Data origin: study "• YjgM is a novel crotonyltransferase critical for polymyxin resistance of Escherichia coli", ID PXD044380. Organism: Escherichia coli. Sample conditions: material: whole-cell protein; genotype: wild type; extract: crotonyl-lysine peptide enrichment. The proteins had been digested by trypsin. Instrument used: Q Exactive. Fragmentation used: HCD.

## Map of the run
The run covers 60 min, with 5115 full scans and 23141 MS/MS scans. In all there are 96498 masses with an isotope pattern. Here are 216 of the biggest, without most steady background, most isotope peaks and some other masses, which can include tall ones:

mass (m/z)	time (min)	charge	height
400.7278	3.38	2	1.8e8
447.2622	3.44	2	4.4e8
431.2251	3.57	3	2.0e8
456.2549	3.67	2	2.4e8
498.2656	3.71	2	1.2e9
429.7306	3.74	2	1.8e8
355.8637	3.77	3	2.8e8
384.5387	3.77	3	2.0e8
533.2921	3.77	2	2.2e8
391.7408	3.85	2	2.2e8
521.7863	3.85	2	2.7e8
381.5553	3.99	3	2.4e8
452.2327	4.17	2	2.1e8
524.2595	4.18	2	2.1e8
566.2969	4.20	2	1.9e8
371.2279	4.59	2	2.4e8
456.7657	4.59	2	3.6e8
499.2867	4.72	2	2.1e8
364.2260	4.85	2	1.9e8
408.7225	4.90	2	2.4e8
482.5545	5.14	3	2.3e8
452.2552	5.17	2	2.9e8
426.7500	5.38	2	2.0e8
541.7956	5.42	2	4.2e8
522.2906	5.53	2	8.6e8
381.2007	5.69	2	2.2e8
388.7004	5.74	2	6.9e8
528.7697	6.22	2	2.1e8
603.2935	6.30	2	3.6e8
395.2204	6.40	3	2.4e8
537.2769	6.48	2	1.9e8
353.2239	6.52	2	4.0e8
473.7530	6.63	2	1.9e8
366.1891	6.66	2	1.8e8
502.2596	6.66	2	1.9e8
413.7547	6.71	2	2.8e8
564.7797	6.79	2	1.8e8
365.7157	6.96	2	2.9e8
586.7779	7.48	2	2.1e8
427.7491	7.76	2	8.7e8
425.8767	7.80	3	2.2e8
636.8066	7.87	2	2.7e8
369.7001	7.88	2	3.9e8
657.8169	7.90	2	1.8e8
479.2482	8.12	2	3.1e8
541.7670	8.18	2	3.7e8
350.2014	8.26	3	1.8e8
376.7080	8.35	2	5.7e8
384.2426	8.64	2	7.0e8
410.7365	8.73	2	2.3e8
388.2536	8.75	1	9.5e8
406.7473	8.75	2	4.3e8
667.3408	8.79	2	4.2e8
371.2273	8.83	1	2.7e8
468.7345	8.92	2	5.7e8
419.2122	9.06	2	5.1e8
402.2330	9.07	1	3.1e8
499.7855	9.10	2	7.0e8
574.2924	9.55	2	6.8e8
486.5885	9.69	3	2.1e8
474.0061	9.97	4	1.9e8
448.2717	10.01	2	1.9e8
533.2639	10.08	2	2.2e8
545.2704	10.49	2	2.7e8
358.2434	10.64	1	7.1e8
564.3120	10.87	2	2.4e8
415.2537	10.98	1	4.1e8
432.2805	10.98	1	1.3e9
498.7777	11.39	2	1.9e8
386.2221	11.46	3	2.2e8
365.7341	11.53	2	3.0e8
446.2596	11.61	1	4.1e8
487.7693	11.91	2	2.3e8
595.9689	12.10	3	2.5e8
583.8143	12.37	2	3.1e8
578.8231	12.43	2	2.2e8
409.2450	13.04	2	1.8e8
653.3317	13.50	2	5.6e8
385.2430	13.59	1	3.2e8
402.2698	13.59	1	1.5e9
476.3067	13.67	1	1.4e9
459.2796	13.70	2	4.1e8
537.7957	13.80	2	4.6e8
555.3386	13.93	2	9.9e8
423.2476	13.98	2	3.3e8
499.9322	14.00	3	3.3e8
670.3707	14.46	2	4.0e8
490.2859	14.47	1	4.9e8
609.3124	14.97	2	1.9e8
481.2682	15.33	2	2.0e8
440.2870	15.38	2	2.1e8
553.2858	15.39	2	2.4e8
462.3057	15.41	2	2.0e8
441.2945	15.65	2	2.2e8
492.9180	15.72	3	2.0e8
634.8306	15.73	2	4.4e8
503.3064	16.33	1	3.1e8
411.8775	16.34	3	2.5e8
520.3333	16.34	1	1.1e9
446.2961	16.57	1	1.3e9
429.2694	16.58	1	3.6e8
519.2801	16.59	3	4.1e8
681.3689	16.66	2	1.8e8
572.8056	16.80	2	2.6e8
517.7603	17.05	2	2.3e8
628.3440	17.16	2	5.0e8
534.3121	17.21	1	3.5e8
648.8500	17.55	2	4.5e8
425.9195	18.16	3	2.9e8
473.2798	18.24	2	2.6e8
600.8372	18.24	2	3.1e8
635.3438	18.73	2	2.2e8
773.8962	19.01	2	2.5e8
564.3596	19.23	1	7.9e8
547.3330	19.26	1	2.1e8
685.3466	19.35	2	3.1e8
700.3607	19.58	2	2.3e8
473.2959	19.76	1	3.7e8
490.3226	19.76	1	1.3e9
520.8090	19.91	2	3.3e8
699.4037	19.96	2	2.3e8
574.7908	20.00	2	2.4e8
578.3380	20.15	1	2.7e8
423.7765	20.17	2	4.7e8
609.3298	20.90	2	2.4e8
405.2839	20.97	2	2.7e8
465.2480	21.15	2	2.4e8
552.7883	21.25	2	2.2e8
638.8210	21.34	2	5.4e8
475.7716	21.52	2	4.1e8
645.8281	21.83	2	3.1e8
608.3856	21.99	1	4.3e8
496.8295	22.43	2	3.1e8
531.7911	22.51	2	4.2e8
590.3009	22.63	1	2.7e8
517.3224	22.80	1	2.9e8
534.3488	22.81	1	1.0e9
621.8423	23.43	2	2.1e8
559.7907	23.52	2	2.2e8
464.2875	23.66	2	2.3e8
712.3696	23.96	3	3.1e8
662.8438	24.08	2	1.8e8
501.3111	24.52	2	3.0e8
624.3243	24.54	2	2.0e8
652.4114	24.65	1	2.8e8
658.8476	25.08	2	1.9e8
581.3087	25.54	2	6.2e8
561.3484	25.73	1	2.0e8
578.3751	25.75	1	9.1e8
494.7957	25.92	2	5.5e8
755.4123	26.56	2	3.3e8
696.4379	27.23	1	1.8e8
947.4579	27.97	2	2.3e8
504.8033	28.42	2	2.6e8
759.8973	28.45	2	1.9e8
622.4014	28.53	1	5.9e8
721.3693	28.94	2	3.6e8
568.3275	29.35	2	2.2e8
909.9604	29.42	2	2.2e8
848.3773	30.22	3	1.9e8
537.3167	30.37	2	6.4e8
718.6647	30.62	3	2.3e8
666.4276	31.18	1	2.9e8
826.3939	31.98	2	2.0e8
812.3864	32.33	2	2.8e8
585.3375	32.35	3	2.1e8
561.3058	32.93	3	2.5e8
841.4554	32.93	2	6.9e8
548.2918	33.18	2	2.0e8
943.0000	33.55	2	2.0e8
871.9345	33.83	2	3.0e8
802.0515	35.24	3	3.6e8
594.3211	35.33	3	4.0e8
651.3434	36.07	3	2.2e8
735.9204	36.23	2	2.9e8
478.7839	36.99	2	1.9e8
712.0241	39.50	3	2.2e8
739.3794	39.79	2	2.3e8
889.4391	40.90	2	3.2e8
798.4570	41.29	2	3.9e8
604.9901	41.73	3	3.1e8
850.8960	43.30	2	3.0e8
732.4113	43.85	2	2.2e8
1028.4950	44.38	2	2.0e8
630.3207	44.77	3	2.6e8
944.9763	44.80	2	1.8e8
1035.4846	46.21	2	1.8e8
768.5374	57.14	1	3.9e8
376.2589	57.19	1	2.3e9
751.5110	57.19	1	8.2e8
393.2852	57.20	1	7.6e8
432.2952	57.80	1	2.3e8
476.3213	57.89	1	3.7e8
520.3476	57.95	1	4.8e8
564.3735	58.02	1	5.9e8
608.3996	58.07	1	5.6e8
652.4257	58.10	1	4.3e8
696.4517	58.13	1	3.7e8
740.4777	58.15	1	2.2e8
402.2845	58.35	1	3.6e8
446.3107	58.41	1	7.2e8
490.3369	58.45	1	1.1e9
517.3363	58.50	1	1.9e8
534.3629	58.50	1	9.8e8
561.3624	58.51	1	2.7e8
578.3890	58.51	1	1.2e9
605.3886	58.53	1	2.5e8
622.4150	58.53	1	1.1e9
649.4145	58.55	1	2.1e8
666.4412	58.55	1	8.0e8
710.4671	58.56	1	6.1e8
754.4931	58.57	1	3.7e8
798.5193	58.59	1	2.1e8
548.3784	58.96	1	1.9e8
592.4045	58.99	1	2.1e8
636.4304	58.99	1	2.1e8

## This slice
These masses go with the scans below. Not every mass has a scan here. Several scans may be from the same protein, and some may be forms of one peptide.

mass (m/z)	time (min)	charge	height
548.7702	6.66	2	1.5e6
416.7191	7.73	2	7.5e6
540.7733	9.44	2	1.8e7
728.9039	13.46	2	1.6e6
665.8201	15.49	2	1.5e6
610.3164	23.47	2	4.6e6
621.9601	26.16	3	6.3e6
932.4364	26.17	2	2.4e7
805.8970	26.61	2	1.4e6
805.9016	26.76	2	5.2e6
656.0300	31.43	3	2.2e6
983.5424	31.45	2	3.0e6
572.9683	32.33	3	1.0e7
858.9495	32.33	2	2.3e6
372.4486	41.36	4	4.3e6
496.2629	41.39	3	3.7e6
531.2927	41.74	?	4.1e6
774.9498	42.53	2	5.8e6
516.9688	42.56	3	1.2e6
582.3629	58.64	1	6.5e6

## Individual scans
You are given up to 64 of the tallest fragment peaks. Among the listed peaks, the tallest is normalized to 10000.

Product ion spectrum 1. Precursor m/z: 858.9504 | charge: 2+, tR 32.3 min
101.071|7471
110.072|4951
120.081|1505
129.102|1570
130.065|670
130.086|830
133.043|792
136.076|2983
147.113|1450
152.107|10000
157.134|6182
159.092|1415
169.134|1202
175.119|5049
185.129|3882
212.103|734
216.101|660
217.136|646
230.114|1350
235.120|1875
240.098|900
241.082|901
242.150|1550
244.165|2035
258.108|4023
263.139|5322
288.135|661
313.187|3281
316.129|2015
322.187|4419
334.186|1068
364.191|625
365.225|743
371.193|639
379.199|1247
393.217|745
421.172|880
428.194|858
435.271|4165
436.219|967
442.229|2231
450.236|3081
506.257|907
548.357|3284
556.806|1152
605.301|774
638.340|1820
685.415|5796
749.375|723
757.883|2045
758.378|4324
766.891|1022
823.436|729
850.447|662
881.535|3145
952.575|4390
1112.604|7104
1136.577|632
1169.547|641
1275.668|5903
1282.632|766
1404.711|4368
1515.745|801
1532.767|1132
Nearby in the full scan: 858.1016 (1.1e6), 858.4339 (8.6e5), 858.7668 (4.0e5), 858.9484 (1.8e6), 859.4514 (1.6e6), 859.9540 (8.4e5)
Peak identities: y(1) (175.12) | y(2) (322.19) | y(3) (435.27) | y(4) (548.36) | y(5) (685.42) | y(6) (881.54) | y(7) (952.58) | y(8) (1112.60) | y(8) 2+ (556.81) | y(9) (1275.67) | y(9) 2+ (638.34) | y(10) (1404.71) | y(11) (1532.77) | y(11) 2+ (766.89) | y(12) 2+ (823.44) | b(2) (185.13) | b(3) (313.19) | b(4) (442.23) | b(9) (1169.55) | b(10) (1282.63) | y(11)-NH3 (1515.75) | y(11)-H2O 2+ (757.88) | y(11)-NH3 2+ (758.38) | a(2) (157.13) | internal-QE-CO (230.11) | internal-QE-H2O (240.10) | internal-LQ (242.15) | internal-QE (258.11) | internal-K(cr)H (334.19) | internal-LQE (371.19) | internal-QEY (421.17) | internal-C(cam)AK(cr) (428.19) | imm(Q) (101.07) | imm(H) (110.07) | imm(F) (120.08) | imm(C(cam)) (133.04) | imm(Y) (136.08)
Proposed peptides:
- ALQEYC(cam)AK(cr)HLIFR (prob. 0.99)

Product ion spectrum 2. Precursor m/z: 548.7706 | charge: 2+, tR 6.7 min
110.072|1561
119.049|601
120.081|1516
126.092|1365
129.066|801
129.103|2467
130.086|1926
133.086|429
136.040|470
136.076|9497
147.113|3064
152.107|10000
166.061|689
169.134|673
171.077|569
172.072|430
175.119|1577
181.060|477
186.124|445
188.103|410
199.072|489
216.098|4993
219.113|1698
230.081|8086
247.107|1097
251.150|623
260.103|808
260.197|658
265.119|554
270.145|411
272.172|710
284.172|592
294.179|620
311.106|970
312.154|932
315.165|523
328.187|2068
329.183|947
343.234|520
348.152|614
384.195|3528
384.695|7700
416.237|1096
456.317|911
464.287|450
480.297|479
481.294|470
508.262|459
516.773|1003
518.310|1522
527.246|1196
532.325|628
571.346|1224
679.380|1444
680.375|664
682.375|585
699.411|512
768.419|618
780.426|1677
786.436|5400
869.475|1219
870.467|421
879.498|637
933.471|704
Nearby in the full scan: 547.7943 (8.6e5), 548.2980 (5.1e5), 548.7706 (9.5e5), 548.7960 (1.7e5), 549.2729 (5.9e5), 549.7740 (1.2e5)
Peak identities: y(1) (147.11) | y(2) (260.20) | y(3) (456.32) | y(4) (571.35) | y(5) (699.41) | y(6) (786.44) | y(7) (933.47) | b(2) (311.11) | y(1)-H2O (129.10) | y(1)-NH3 (130.09) | y(5)-NH3 (682.38) | y(6)-H2O (768.42) | y(7)-CH4SO (869.48) | b(2)-CH4SO (247.11) | prec-CH4SO 2+ (516.77) | internal-SQDK(cr) (527.25) | imm(Y) (136.08)
Proposed peptides:
- YM(ox)SQDK(cr)IK (prob. 0.99)

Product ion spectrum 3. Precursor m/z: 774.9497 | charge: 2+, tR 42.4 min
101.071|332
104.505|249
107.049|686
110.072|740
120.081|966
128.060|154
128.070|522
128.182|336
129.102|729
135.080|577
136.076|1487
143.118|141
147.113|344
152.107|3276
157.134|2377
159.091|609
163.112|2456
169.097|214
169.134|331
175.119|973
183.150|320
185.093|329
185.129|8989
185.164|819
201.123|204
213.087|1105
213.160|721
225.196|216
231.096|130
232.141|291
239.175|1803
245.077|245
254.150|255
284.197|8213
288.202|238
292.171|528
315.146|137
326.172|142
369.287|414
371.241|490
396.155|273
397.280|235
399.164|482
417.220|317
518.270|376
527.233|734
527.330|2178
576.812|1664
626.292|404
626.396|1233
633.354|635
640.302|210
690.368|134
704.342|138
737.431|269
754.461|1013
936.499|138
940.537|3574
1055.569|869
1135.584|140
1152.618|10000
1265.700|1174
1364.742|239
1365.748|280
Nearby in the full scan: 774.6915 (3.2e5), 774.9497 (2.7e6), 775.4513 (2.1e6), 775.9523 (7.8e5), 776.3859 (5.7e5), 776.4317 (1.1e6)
Peak identities: y(1) (175.12) | y(2) (371.24) | y(4) (527.33) | y(5) (626.40) | y(6) (754.46) | y(7) (940.54) | y(8) (1055.57) | y(9) (1152.62) | y(9) 2+ (576.81) | y(10) (1265.70) | y(10) 2+ (633.35) | b(2) (185.13) | b(3) (284.20) | b(4) (397.28) | y(6)-NH3 (737.43) | y(9)-NH3 (1135.58) | a(2) (157.13) | a(4) (369.29) | internal-PD-CO (185.09) | internal-LV-CO (185.16) | internal-PD (213.09) | internal-LV (213.16) | internal-WQ (315.15) | internal-LPD (326.17) | internal-PDW (399.16) | internal-PDWQV (626.29) | imm(Q) (101.07) | imm(W) (159.09)
Proposed peptides:
- ALVLPDWQVGVK(cr)R (prob. 0.90)

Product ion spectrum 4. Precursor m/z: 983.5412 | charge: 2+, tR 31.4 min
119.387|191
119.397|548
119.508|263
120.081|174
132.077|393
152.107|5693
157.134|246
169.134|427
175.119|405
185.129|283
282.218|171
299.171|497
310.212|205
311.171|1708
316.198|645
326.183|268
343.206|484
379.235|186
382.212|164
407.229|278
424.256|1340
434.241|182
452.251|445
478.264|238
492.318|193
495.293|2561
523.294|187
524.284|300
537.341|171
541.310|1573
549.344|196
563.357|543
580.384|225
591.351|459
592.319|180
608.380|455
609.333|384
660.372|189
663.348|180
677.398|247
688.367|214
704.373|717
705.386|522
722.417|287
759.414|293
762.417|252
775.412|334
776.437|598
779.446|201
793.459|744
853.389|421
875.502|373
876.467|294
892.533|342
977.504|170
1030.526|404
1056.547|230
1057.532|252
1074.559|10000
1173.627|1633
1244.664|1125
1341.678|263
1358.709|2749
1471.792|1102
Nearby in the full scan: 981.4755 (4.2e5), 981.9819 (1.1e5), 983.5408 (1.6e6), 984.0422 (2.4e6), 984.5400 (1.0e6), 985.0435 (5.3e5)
Peak identities: y(1) (175.12) | y(3) (343.21) | y(5) (541.31) | y(6) (704.37) | y(7) (775.41) | y(9) (977.50) | y(10) (1074.56) | y(11) (1173.63) | y(12) (1244.66) | y(13) (1358.71) | y(14) (1471.79) | b(2) (185.13) | b(3) (299.17) | b(4) (495.29) | b(5) (608.38) | b(6) (722.42) | b(7) (793.46) | b(8) (892.53) | y(3)-NH3 (326.18) | y(5)-H2O (523.29) | y(5)-NH3 (524.28) | y(10)-H2O (1056.55) | y(10)-NH3 (1057.53) | y(13)-NH3 (1341.68) | b(4)-NH3 (478.26) | b(5)-NH3 (591.35) | b(7)-NH3 (776.44) | b(8)-NH3 (875.50) | a(2) (157.13) | a(5) (580.38) | internal-K(cr)L-CO (282.22) | internal-K(cr)L (310.21) | internal-NK(cr) (311.17) | internal-NAVP (382.21) | internal-LNK(cr) (424.26) | internal-LNK(cr)L (537.34)
Proposed peptides:
- ALNK(cr)LNAVPTTAYPTPAR (prob. 0.90)

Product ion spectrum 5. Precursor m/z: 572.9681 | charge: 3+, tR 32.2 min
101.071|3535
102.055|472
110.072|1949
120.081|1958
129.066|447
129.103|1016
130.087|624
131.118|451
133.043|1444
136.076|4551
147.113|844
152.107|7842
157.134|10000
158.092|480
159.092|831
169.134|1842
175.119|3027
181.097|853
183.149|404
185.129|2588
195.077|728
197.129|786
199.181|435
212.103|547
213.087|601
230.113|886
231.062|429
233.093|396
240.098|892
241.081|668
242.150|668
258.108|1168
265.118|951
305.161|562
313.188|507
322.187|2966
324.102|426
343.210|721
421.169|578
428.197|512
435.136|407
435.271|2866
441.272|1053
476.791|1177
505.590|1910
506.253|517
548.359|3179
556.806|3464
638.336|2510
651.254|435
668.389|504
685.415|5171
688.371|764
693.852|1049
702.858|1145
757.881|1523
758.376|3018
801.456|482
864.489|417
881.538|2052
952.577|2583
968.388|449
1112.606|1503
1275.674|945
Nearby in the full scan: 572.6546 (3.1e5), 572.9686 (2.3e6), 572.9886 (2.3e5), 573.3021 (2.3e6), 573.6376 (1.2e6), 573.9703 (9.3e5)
The same neutral mass as scan 1, at another charge and at about the same time. The peaks in common include that scan's y(4), y(5), y(6), y(7), y(8), y(8) 2+, y(9) and y(9) 2+.
Peak identities: y(1) (175.12) | y(2) (322.19) | y(3) (435.27) | y(4) (548.36) | y(5) (685.42) | y(5) 2+ (343.21) | y(6) (881.54) | y(6) 2+ (441.27) | y(7) (952.58) | y(7) 2+ (476.79) | y(8) (1112.61) | y(8) 2+ (556.81) | y(9) (1275.67) | y(9) 2+ (638.34) | y(10) 2+ (702.86) | b(2) (185.13) | b(3) (313.19) | y(1)-NH3 (158.09) | y(2)-NH3 (305.16) | y(5)-NH3 (668.39) | y(10)-H2O 2+ (693.85) | y(11)-H2O 2+ (757.88) | y(11)-NH3 2+ (758.38) | a(2) (157.13) | internal-QE-CO (230.11) | internal-QE-H2O (240.10) | internal-LQ (242.15) | internal-QE (258.11) | internal-YC(cam) (324.10) | internal-QEY (421.17) | internal-C(cam)AK(cr) (428.20) | imm(Q) (101.07) | imm(E) (102.06) | imm(H) (110.07) | imm(F) (120.08) | imm(C(cam)) (133.04) | imm(Y) (136.08)
Proposed peptides:
- ALQEYC(cam)AK(cr)HLIFR (prob. 0.99)

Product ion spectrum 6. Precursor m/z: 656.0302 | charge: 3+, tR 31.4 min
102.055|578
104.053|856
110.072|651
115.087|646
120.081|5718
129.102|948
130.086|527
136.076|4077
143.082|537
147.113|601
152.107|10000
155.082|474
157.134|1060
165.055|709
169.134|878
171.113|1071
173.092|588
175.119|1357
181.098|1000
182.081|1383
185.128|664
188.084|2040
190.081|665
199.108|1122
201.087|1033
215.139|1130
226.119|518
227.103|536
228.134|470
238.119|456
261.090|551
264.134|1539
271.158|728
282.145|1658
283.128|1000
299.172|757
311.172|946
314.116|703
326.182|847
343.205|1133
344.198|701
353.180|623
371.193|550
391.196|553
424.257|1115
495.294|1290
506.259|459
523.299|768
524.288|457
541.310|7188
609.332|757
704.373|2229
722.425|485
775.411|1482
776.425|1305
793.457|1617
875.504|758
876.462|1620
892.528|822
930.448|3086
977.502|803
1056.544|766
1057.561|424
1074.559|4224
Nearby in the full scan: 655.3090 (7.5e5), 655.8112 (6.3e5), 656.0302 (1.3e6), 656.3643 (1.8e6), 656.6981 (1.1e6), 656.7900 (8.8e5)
The same neutral mass as scan 4, at another charge and at about the same time. Shared peaks include scan 4's b(8), y(1), y(3), y(5), y(6), y(7), y(9) and y(10).
Peak identities: y(1) (175.12) | y(3) (343.21) | y(5) (541.31) | y(5) 2+ (271.16) | y(6) (704.37) | y(7) (775.41) | y(8) (876.46) | y(9) (977.50) | y(10) (1074.56) | b(2) (185.13) | b(3) (299.17) | b(4) (495.29) | b(6) (722.43) | b(7) (793.46) | b(8) (892.53) | y(3)-NH3 (326.18) | y(5)-H2O (523.30) | y(5)-NH3 (524.29) | y(10)-H2O (1056.54) | b(3)-NH3 (282.15) | b(7)-NH3 (776.43) | b(8)-NH3 (875.50) | a(2) (157.13) | internal-TA-H2O (155.08) | internal-AV (171.11) | internal-TA (173.09) | internal-PT-H2O (181.10) | internal-PT (199.11) | internal-LN (228.13) | internal-NK(cr) (311.17) | internal-PTTA (371.19) | internal-LNK(cr) (424.26) | imm(Y) (136.08)
Proposed peptides:
- ALNK(cr)LNAVPTTAYPTPAR (prob. 0.90)

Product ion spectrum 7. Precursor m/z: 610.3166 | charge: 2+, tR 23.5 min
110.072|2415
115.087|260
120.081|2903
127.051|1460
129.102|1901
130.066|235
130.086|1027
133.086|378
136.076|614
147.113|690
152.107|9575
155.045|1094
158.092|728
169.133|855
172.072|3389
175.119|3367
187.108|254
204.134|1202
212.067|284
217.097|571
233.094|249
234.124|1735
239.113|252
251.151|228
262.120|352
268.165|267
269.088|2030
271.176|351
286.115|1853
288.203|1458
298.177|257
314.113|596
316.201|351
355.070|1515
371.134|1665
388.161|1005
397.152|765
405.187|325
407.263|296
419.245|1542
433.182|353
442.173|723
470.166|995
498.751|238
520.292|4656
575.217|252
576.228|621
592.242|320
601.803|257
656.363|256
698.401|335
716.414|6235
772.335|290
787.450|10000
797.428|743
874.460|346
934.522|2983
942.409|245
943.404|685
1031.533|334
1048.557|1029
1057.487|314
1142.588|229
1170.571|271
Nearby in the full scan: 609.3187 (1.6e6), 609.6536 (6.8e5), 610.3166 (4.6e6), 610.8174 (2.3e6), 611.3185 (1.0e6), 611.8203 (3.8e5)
Peak identities: y(1) (175.12) | y(2) (288.20) | y(3) (419.25) | y(4) (520.29) | y(5) (716.41) | y(6) (787.45) | y(7) (934.52) | y(8) (1048.56) | b(2) (172.07) | b(3) (286.12) | b(4) (433.18) | y(1)-NH3 (158.09) | y(2)-NH3 (271.18) | y(5)-H2O (698.40) | y(8)-NH3 (1031.53) | b(2)-NH3 (155.05) | b(3)-NH3 (269.09) | a(4) (405.19) | prec-NH3 2+ (601.80) | internal-TM (233.09) | internal-NF-CO (234.12) | internal-NF (262.12) | internal-AK(cr) (268.17) | internal-K(cr)T (298.18) | imm(F) (120.08)
Proposed peptides:
- GNNFAK(cr)TMLR (prob. 0.99)

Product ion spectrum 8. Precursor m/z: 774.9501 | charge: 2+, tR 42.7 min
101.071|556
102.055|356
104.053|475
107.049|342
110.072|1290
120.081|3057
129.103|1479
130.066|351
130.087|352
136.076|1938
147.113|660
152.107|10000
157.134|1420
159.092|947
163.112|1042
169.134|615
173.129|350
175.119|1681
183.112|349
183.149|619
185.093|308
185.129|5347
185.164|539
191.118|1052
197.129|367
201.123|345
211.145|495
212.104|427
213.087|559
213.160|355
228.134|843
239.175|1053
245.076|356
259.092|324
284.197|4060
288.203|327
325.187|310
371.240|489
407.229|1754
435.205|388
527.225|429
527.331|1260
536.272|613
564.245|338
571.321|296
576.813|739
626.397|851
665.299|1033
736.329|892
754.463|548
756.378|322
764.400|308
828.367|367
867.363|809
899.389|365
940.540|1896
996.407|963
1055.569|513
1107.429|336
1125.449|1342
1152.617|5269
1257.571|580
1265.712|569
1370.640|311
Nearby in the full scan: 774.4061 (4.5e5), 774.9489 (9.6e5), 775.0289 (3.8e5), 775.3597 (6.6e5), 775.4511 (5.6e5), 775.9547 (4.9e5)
The same precursor as scan 3 and at about the same time. Shared peaks include scan 3's y(4), y(5), y(6), y(7), y(8), y(9), y(9) 2+ and y(10).
Peak identities: y(1) (175.12) | y(2) (371.24) | y(4) (527.33) | y(5) (626.40) | y(6) (754.46) | y(7) (940.54) | y(8) (1055.57) | y(9) (1152.62) | y(9) 2+ (576.81) | y(10) (1265.71) | b(2) (185.13) | b(3) (284.20) | a(2) (157.13) | internal-PDWQ (527.23) | imm(Q) (101.07) | imm(W) (159.09)
Proposed peptides:
- ALVLPDWQVGVK(cr)R (prob. 0.90)

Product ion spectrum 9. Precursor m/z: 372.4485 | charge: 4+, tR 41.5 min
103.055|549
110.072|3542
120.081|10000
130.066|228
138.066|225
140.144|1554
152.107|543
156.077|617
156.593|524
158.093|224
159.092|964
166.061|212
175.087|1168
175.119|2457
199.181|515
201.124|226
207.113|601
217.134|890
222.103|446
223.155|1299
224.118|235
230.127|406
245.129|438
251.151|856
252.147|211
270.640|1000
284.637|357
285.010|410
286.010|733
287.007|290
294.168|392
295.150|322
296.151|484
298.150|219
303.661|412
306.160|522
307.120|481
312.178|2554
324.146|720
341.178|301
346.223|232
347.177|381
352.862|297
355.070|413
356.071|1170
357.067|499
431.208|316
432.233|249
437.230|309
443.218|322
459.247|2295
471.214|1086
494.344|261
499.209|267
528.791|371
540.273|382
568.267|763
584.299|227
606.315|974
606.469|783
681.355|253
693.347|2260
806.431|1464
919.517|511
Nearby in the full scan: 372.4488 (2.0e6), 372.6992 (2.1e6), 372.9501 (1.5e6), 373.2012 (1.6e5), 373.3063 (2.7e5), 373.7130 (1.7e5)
Peak identities: y(1) (175.12) | y(2) (312.18) | y(2) 2+ (156.59) | y(3) (459.25) | y(3) 2+ (230.13) | y(4) (606.32) | y(4) 2+ (303.66) | y(5) (693.35) | y(5) 2+ (347.18) | y(6) (806.43) | y(7) (919.52) | y(8) 2+ (528.79) | y(8) 3+ (352.86) | b(2) (245.13) | b(3) (431.21) | b(4) (568.27) | b(4) 2+ (284.64) | b(5) (681.36) | b(5) 2+ (341.18) | y(1)-NH3 (158.09) | y(2)-H2O (294.17) | y(2)-NH3 (295.15) | b(7)-H2O 2+ (432.23) | a(2) (217.13) | a(4) (540.27) | internal-LS (201.12) | internal-HI-CO (223.16) | internal-HI (251.15) | internal-WH-CO (296.15) | internal-WH (324.15) | internal-WHI (437.23) | internal-FWH (471.21) | internal-FWHI (584.30) | imm(H) (110.07) | imm(F) (120.08) | imm(W) (159.09)
Proposed peptides:
- PFWHILSFFHR (prob. 0.99)

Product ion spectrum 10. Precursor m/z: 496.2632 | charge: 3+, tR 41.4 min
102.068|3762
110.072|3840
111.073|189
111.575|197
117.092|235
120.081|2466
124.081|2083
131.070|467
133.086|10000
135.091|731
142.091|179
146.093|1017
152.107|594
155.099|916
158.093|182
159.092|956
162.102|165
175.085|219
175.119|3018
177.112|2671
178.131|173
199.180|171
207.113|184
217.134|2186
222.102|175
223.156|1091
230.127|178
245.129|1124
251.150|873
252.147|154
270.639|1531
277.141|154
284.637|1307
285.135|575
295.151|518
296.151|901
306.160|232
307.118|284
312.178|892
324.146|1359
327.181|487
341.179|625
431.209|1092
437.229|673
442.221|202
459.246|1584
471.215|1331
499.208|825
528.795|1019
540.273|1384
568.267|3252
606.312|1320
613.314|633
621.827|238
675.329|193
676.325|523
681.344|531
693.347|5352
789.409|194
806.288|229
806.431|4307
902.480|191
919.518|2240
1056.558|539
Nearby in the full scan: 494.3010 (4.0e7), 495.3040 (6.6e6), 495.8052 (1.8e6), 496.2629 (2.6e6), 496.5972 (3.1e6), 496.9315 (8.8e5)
The same neutral mass as scan 9, in a different charge state and at about the same time. Shared peaks include scan 9's y(2), y(3), y(3) 2+, y(4), y(5), y(6), y(7) and y(8) 2+.
Peak identities: y(1) (175.12) | y(2) (312.18) | y(3) (459.25) | y(3) 2+ (230.13) | y(4) (606.31) | y(5) (693.35) | y(6) (806.43) | y(7) (919.52) | y(8) 2+ (528.80) | y(9) 2+ (621.83) | b(2) (245.13) | b(3) (431.21) | b(4) (568.27) | b(4) 2+ (284.64) | b(5) (681.34) | b(5) 2+ (341.18) | y(1)-NH3 (158.09) | y(2)-NH3 (295.15) | y(3)-NH3 (442.22) | y(5)-H2O (675.33) | y(5)-NH3 (676.33) | y(6)-NH3 (789.41) | y(7)-NH3 (902.48) | y(9)-NH3 2+ (613.31) | a(2) (217.13) | a(4) (540.27) | internal-HI-CO (223.16) | internal-HI (251.15) | internal-FH (285.14) | internal-WH-CO (296.15) | internal-WH (324.15) | internal-WHI (437.23) | internal-FWH (471.22) | imm(H) (110.07) | imm(F) (120.08) | imm(W) (159.09) | imm(H) 13C (111.07)
Proposed peptides:
- PFWHILSFFHR (prob. 0.99)

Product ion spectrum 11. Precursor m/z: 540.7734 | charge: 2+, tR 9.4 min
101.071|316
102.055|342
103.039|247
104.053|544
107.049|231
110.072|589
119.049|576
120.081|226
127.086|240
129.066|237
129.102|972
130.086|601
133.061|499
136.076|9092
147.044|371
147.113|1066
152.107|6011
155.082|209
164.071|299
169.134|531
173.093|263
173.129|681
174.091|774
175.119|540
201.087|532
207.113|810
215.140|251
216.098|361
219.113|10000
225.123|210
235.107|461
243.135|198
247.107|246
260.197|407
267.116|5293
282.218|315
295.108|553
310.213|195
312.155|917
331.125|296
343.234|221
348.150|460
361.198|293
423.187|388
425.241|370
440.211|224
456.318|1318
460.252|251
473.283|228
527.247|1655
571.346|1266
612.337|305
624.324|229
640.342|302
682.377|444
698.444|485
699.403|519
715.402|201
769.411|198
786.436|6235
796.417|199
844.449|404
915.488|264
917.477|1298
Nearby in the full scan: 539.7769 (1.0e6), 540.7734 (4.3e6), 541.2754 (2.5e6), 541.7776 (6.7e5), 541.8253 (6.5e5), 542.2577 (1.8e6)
Relative to scan 2, the neutral mass is about 15.99 Da lighter. The peaks in common include scan 2's y(1), y(2), y(3), y(4), y(5) and y(6). Shifted by that mass: scan 2's b(2) to 295.11, y(7) to 917.48.
Peak identities: y(1) (147.11) | y(2) (260.20) | y(3) (456.32) | y(4) (571.35) | y(5) (699.40) | y(6) (786.44) | y(7) (917.48) | b(2) (295.11) | y(1)-H2O (129.10) | y(1)-NH3 (130.09) | y(5)-NH3 (682.38) | y(6)-NH3 (769.41) | a(2) (267.12) | internal-SQ (216.10) | internal-K(cr)I-CO (282.22) | internal-K(cr)I (310.21) | internal-DK(cr) (312.16) | internal-SQD (331.13) | internal-DK(cr)I (425.24) | internal-QDK(cr) (440.21) | internal-SQDK(cr) (527.25) | imm(Q) (101.07) | imm(M) (104.05) | imm(Y) (136.08)
Proposed peptides:
- YMSQDK(cr)IK (prob. 0.99)

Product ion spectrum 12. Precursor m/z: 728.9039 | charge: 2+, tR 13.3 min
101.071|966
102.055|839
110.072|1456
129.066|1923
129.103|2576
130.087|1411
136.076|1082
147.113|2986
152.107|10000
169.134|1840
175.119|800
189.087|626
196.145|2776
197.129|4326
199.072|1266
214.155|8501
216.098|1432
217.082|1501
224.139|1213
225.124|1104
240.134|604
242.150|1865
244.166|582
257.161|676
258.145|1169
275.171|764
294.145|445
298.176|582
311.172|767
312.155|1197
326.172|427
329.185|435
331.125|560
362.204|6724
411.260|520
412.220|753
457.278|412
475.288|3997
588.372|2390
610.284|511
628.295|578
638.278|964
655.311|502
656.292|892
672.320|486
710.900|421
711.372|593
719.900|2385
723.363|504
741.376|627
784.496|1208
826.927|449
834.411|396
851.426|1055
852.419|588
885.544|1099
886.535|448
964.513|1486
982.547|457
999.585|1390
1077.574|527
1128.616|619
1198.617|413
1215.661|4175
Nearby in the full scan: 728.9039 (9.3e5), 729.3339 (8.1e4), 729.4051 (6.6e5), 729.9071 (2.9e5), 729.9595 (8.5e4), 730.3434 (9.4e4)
Peak identities: y(1) (147.11) | y(2) (275.17) | y(3) (362.20) | y(4) (475.29) | y(5) (588.37) | y(6) (784.50) | y(7) (885.54) | y(8) (999.59) | y(10) (1215.66) | b(2) (242.15) | b(3) (329.19) | y(1)-H2O (129.10) | y(1)-NH3 (130.09) | y(2)-H2O (257.16) | y(2)-NH3 (258.15) | y(4)-H2O (457.28) | b(2)-H2O (224.14) | b(2)-NH3 (225.12) | b(3)-H2O (311.17) | b(3)-NH3 (312.16) | b(6)-H2O (655.31) | b(6)-NH3 (656.29) | b(7)-H2O (851.43) | b(7)-NH3 (852.42) | b(8)-H2O (964.51) | a(1) (101.07) | a(2) (214.16) | prec-H2O 2+ (719.90) | internal-SE-CO (189.09) | internal-SE-H2O (199.07) | internal-NT (216.10) | internal-SE (217.08) | internal-TK(cr) (298.18) | internal-SEN (331.13) | internal-TK(cr)I (411.26) | internal-NTK(cr) (412.22) | imm(E) (102.06)
Proposed peptides:
- QISENTK(cr)IISQK (prob. 0.99)

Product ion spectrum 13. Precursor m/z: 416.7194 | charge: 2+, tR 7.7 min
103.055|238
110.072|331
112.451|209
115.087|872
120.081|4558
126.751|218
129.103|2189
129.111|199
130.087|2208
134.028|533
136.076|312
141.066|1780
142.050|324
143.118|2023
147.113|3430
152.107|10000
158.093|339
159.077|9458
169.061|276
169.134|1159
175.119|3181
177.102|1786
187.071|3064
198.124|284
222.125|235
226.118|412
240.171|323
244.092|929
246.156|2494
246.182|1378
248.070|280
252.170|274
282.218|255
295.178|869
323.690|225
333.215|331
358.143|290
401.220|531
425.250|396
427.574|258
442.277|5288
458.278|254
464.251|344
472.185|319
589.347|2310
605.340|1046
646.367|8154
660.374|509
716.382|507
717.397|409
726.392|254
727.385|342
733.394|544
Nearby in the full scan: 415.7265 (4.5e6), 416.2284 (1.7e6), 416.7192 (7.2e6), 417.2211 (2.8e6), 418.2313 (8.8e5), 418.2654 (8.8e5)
Peak identities: y(1) (175.12) | y(2) (246.16) | y(3) (442.28) | y(4) (589.35) | y(4) 2+ (295.18) | y(5) (646.37) | y(5) 2+ (323.69) | y(6) (717.40) | b(2) (187.07) | b(3) (244.09) | y(1)-NH3 (158.09) | y(3)-NH3 (425.25) | b(2)-H2O (169.06) | a(2) (159.08) | internal-GFK(cr) (401.22) | imm(F) (120.08)
Proposed peptides:
- DAGFK(cr)AR (prob. 0.99)

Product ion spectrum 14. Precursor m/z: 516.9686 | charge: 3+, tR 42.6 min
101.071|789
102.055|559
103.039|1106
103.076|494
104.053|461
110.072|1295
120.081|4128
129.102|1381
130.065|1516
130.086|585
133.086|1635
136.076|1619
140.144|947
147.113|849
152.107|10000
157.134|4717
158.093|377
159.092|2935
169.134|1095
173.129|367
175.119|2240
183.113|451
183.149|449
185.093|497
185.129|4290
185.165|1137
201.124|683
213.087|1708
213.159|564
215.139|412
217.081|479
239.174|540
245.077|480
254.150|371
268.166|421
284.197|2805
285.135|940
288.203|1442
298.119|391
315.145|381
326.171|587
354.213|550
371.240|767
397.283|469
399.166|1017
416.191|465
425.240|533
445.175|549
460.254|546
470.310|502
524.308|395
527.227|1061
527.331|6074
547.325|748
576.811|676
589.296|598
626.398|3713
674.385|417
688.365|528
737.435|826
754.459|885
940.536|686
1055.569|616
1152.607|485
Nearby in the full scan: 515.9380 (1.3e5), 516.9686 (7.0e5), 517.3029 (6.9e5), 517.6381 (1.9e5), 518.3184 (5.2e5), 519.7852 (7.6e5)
The same neutral mass as scan 3, at another charge and at about the same time. The peaks in common include that scan's y(2), y(4), y(5), y(6), y(7), y(8), y(9) and y(9) 2+.
Peak identities: y(1) (175.12) | y(2) (371.24) | y(3) (470.31) | y(4) (527.33) | y(5) (626.40) | y(6) (754.46) | y(7) (940.54) | y(8) (1055.57) | y(9) (1152.61) | y(9) 2+ (576.81) | b(2) (185.13) | b(3) (284.20) | b(4) (397.28) | y(1)-NH3 (158.09) | y(2)-NH3 (354.21) | y(6)-NH3 (737.44) | a(2) (157.13) | internal-PD-CO (185.09) | internal-LV-CO (185.17) | internal-PD (213.09) | internal-LV (213.16) | internal-WQ (315.15) | internal-LPD (326.17) | internal-PDW (399.17) | internal-VLPD (425.24) | internal-PDWQ (527.23) | imm(Q) (101.07) | imm(W) (159.09)
Proposed peptides:
- ALVLPDWQVGVK(cr)R (prob. 0.90)

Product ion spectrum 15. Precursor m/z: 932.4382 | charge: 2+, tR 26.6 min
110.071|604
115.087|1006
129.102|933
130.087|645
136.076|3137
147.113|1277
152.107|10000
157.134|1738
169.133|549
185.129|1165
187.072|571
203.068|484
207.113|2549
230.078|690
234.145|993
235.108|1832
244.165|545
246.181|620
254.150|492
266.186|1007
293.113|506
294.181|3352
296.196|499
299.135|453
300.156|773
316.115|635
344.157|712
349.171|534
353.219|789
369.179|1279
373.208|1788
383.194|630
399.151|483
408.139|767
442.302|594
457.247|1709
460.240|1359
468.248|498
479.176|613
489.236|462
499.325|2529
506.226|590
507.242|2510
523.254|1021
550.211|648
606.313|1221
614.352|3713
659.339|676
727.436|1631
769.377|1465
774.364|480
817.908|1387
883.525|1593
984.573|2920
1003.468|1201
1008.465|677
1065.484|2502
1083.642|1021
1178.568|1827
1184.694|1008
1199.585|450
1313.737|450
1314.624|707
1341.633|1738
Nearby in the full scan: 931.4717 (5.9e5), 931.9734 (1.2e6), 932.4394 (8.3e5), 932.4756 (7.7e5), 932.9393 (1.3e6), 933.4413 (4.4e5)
Peak identities: y(1) (147.11) | y(3) (373.21) | y(4) (460.24) | y(6) (659.34) | y(7) (774.36) | y(9) (1008.47) | y(10) (1065.48) | y(11) (1178.57) | y(12) (1341.63) | y(13) 2+ (769.38) | y(14) 2+ (817.91) | b(2) (230.08) | b(4) (523.25) | y(1)-H2O (129.10) | y(1)-NH3 (130.09) | b(4)-NH3 (506.23) | a(3) (299.14) | internal-PK(cr)Y (457.25) | imm(Y) (136.08)
Proposed peptides:
- DNPK(cr)YLGSFDAQSPEK (prob. 0.99)

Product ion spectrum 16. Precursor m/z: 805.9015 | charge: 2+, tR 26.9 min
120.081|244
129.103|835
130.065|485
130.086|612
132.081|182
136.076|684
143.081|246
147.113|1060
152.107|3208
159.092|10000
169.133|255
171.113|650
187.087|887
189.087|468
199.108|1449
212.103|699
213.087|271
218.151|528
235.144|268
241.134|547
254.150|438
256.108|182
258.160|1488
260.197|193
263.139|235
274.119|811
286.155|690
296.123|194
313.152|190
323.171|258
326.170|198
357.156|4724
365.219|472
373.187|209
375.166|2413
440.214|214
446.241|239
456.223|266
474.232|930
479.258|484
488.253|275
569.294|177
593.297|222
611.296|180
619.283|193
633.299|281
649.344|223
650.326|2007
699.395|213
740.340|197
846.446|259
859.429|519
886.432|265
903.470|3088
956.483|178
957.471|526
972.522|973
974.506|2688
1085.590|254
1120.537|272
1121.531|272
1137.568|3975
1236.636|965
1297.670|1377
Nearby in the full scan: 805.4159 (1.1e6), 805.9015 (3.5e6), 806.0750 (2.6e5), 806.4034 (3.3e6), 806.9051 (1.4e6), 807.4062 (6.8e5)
Peak identities: y(1) (147.11) | y(2) (218.15) | y(3) (365.22) | y(4) (479.26) | y(6) (650.33) | y(7) (846.45) | y(8) (903.47) | y(9) (974.51) | y(10) (1137.57) | y(10) 2+ (569.29) | y(11) (1236.64) | b(2) (189.09) | b(3) (375.17) | b(4) (474.23) | y(1)-H2O (129.10) | y(1)-NH3 (130.09) | y(6)-NH3 (633.30) | y(9)-NH3 (957.47) | y(10)-NH3 (1120.54) | b(3)-H2O (357.16) | b(4)-H2O (456.22) | b(5)-H2O (619.28) | a(4) (446.24) | internal-VY-CO (235.14) | internal-GK(cr) (254.15) | internal-SW-H2O (256.11) | internal-WV-CO (258.16) | internal-VY (263.14) | internal-SW (274.12) | internal-WV (286.16) | internal-SWV (373.19) | internal-YAGK(cr) (488.25) | imm(F) (120.08) | imm(Y) (136.08) | imm(W) (159.09) | y(10)-NH3 13C (1121.53)
Proposed peptides:
- TSWVYAGK(cr)GNNFAK (prob. 0.99)

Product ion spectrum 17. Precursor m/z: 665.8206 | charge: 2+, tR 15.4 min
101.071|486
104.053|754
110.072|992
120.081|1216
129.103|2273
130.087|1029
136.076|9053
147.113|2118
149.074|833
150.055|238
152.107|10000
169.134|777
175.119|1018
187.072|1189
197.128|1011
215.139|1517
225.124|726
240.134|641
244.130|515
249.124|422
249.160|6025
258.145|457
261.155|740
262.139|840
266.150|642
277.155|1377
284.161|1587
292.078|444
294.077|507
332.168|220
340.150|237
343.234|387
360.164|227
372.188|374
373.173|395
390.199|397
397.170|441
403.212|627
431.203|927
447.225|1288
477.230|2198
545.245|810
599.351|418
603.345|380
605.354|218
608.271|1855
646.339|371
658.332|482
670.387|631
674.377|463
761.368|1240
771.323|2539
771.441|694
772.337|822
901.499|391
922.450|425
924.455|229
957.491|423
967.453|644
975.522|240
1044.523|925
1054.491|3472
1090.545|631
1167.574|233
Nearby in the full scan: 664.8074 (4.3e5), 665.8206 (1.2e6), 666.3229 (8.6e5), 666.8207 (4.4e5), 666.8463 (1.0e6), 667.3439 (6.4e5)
Peak identities: y(1) (147.11) | y(2) (262.14) | y(3) (390.20) | y(4) (477.23) | y(5) (608.27) | y(7) (967.45) | y(8) (1054.49) | y(9) (1167.57) | b(2) (277.16) | y(1)-H2O (129.10) | y(1)-NH3 (130.09) | y(2)-H2O (244.13) | y(3)-H2O (372.19) | y(3)-NH3 (373.17) | a(2) (249.16) | internal-SK(cr)-H2O (266.15) | internal-SK(cr) (284.16) | internal-SK(cr)Y (447.23) | imm(Q) (101.07) | imm(M) (104.05) | imm(Y) (136.08)
Proposed peptides:
- YLSK(cr)YMSQDK (prob. 0.99)

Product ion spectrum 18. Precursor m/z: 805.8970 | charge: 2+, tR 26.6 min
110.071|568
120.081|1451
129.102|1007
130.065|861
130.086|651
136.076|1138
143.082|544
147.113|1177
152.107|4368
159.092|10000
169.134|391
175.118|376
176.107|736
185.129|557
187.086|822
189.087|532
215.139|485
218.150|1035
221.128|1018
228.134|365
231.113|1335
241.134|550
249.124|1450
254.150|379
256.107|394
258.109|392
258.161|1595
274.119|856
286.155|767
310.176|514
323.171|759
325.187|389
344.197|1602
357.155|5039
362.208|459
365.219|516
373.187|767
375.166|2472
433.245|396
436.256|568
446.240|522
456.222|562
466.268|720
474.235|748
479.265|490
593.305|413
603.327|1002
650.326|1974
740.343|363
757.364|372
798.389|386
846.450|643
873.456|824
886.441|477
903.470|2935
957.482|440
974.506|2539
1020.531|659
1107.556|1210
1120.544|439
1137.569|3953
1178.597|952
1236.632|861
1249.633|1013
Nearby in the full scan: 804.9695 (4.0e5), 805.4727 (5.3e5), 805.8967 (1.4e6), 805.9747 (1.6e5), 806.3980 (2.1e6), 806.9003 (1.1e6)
The same precursor as scan 16 and at about the same time. Shared peaks include scan 16's y(3), y(4), y(6), y(7), y(8), y(9), y(10) and y(11).
Peak identities: y(1) (147.11) | y(2) (218.15) | y(3) (365.22) | y(4) (479.27) | y(5) (593.31) | y(6) (650.33) | y(7) (846.45) | y(8) (903.47) | y(9) (974.51) | y(10) (1137.57) | y(11) (1236.63) | b(2) (189.09) | b(3) (375.17) | b(4) (474.24) | y(1)-H2O (129.10) | y(1)-NH3 (130.09) | y(8)-NH3 (886.44) | y(9)-NH3 (957.48) | y(10)-NH3 (1120.54) | b(3)-H2O (357.16) | b(4)-H2O (456.22) | a(4) (446.24) | internal-GK(cr) (254.15) | internal-SW-H2O (256.11) | internal-WV-CO (258.16) | internal-SW (274.12) | internal-WV (286.16) | internal-AGK(cr) (325.19) | internal-SWV (373.19) | imm(F) (120.08) | imm(Y) (136.08) | imm(W) (159.09)
Proposed peptides:
- TSWVYAGK(cr)GNNFAK (prob. 0.90)

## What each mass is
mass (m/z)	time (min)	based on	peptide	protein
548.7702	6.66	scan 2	YM(ox)SQDK(cr)IK	wbbI
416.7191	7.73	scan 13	DAGFK(cr)AR	wbbI
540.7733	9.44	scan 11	YMSQDK(cr)IK	wbbI
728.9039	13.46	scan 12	QISENTK(cr)IISQK	wbbI
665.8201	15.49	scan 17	YLSK(cr)YMSQDK	wbbI
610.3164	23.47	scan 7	GNNFAK(cr)TMLR	rfbD
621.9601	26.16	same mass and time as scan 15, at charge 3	DNPK(cr)YLGSFDAQSPEK	wbbI
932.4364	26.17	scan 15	DNPK(cr)YLGSFDAQSPEK	wbbI
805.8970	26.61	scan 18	TSWVYAGK(cr)GNNFAK	rfbD
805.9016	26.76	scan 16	TSWVYAGK(cr)GNNFAK	rfbD
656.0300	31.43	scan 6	ALNK(cr)LNAVPTTAYPTPAR	rfbD
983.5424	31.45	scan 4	ALNK(cr)LNAVPTTAYPTPAR	rfbD
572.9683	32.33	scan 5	ALQEYC(cam)AK(cr)HLIFR	rfbD
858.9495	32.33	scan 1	ALQEYC(cam)AK(cr)HLIFR	rfbD
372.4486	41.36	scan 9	PFWHILSFFHR	wbbI
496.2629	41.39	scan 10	PFWHILSFFHR	wbbI
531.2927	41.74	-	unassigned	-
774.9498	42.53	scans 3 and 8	ALVLPDWQVGVK(cr)R	rfbD
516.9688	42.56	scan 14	ALVLPDWQVGVK(cr)R	rfbD
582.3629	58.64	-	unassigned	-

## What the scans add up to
- Scans 1, 3, 4, 5, 6, 7, 8, 14, 16 and 18: 5 peptides of dTDP-4-dehydrorhamnose reductase (rfbD, P37760). These scans cover residues 138-168, 242-259 and 276-288 of its 299 residues.
- Scans 2, 9, 10, 11, 12, 13, 15 and 17: 6 peptides of Beta-1,6-galactofuranosyltransferase WbbI (wbbI, P37749). These scans cover residues 13-19, 75-85, 128-139, 196-211 and 298-309 of its 330 residues.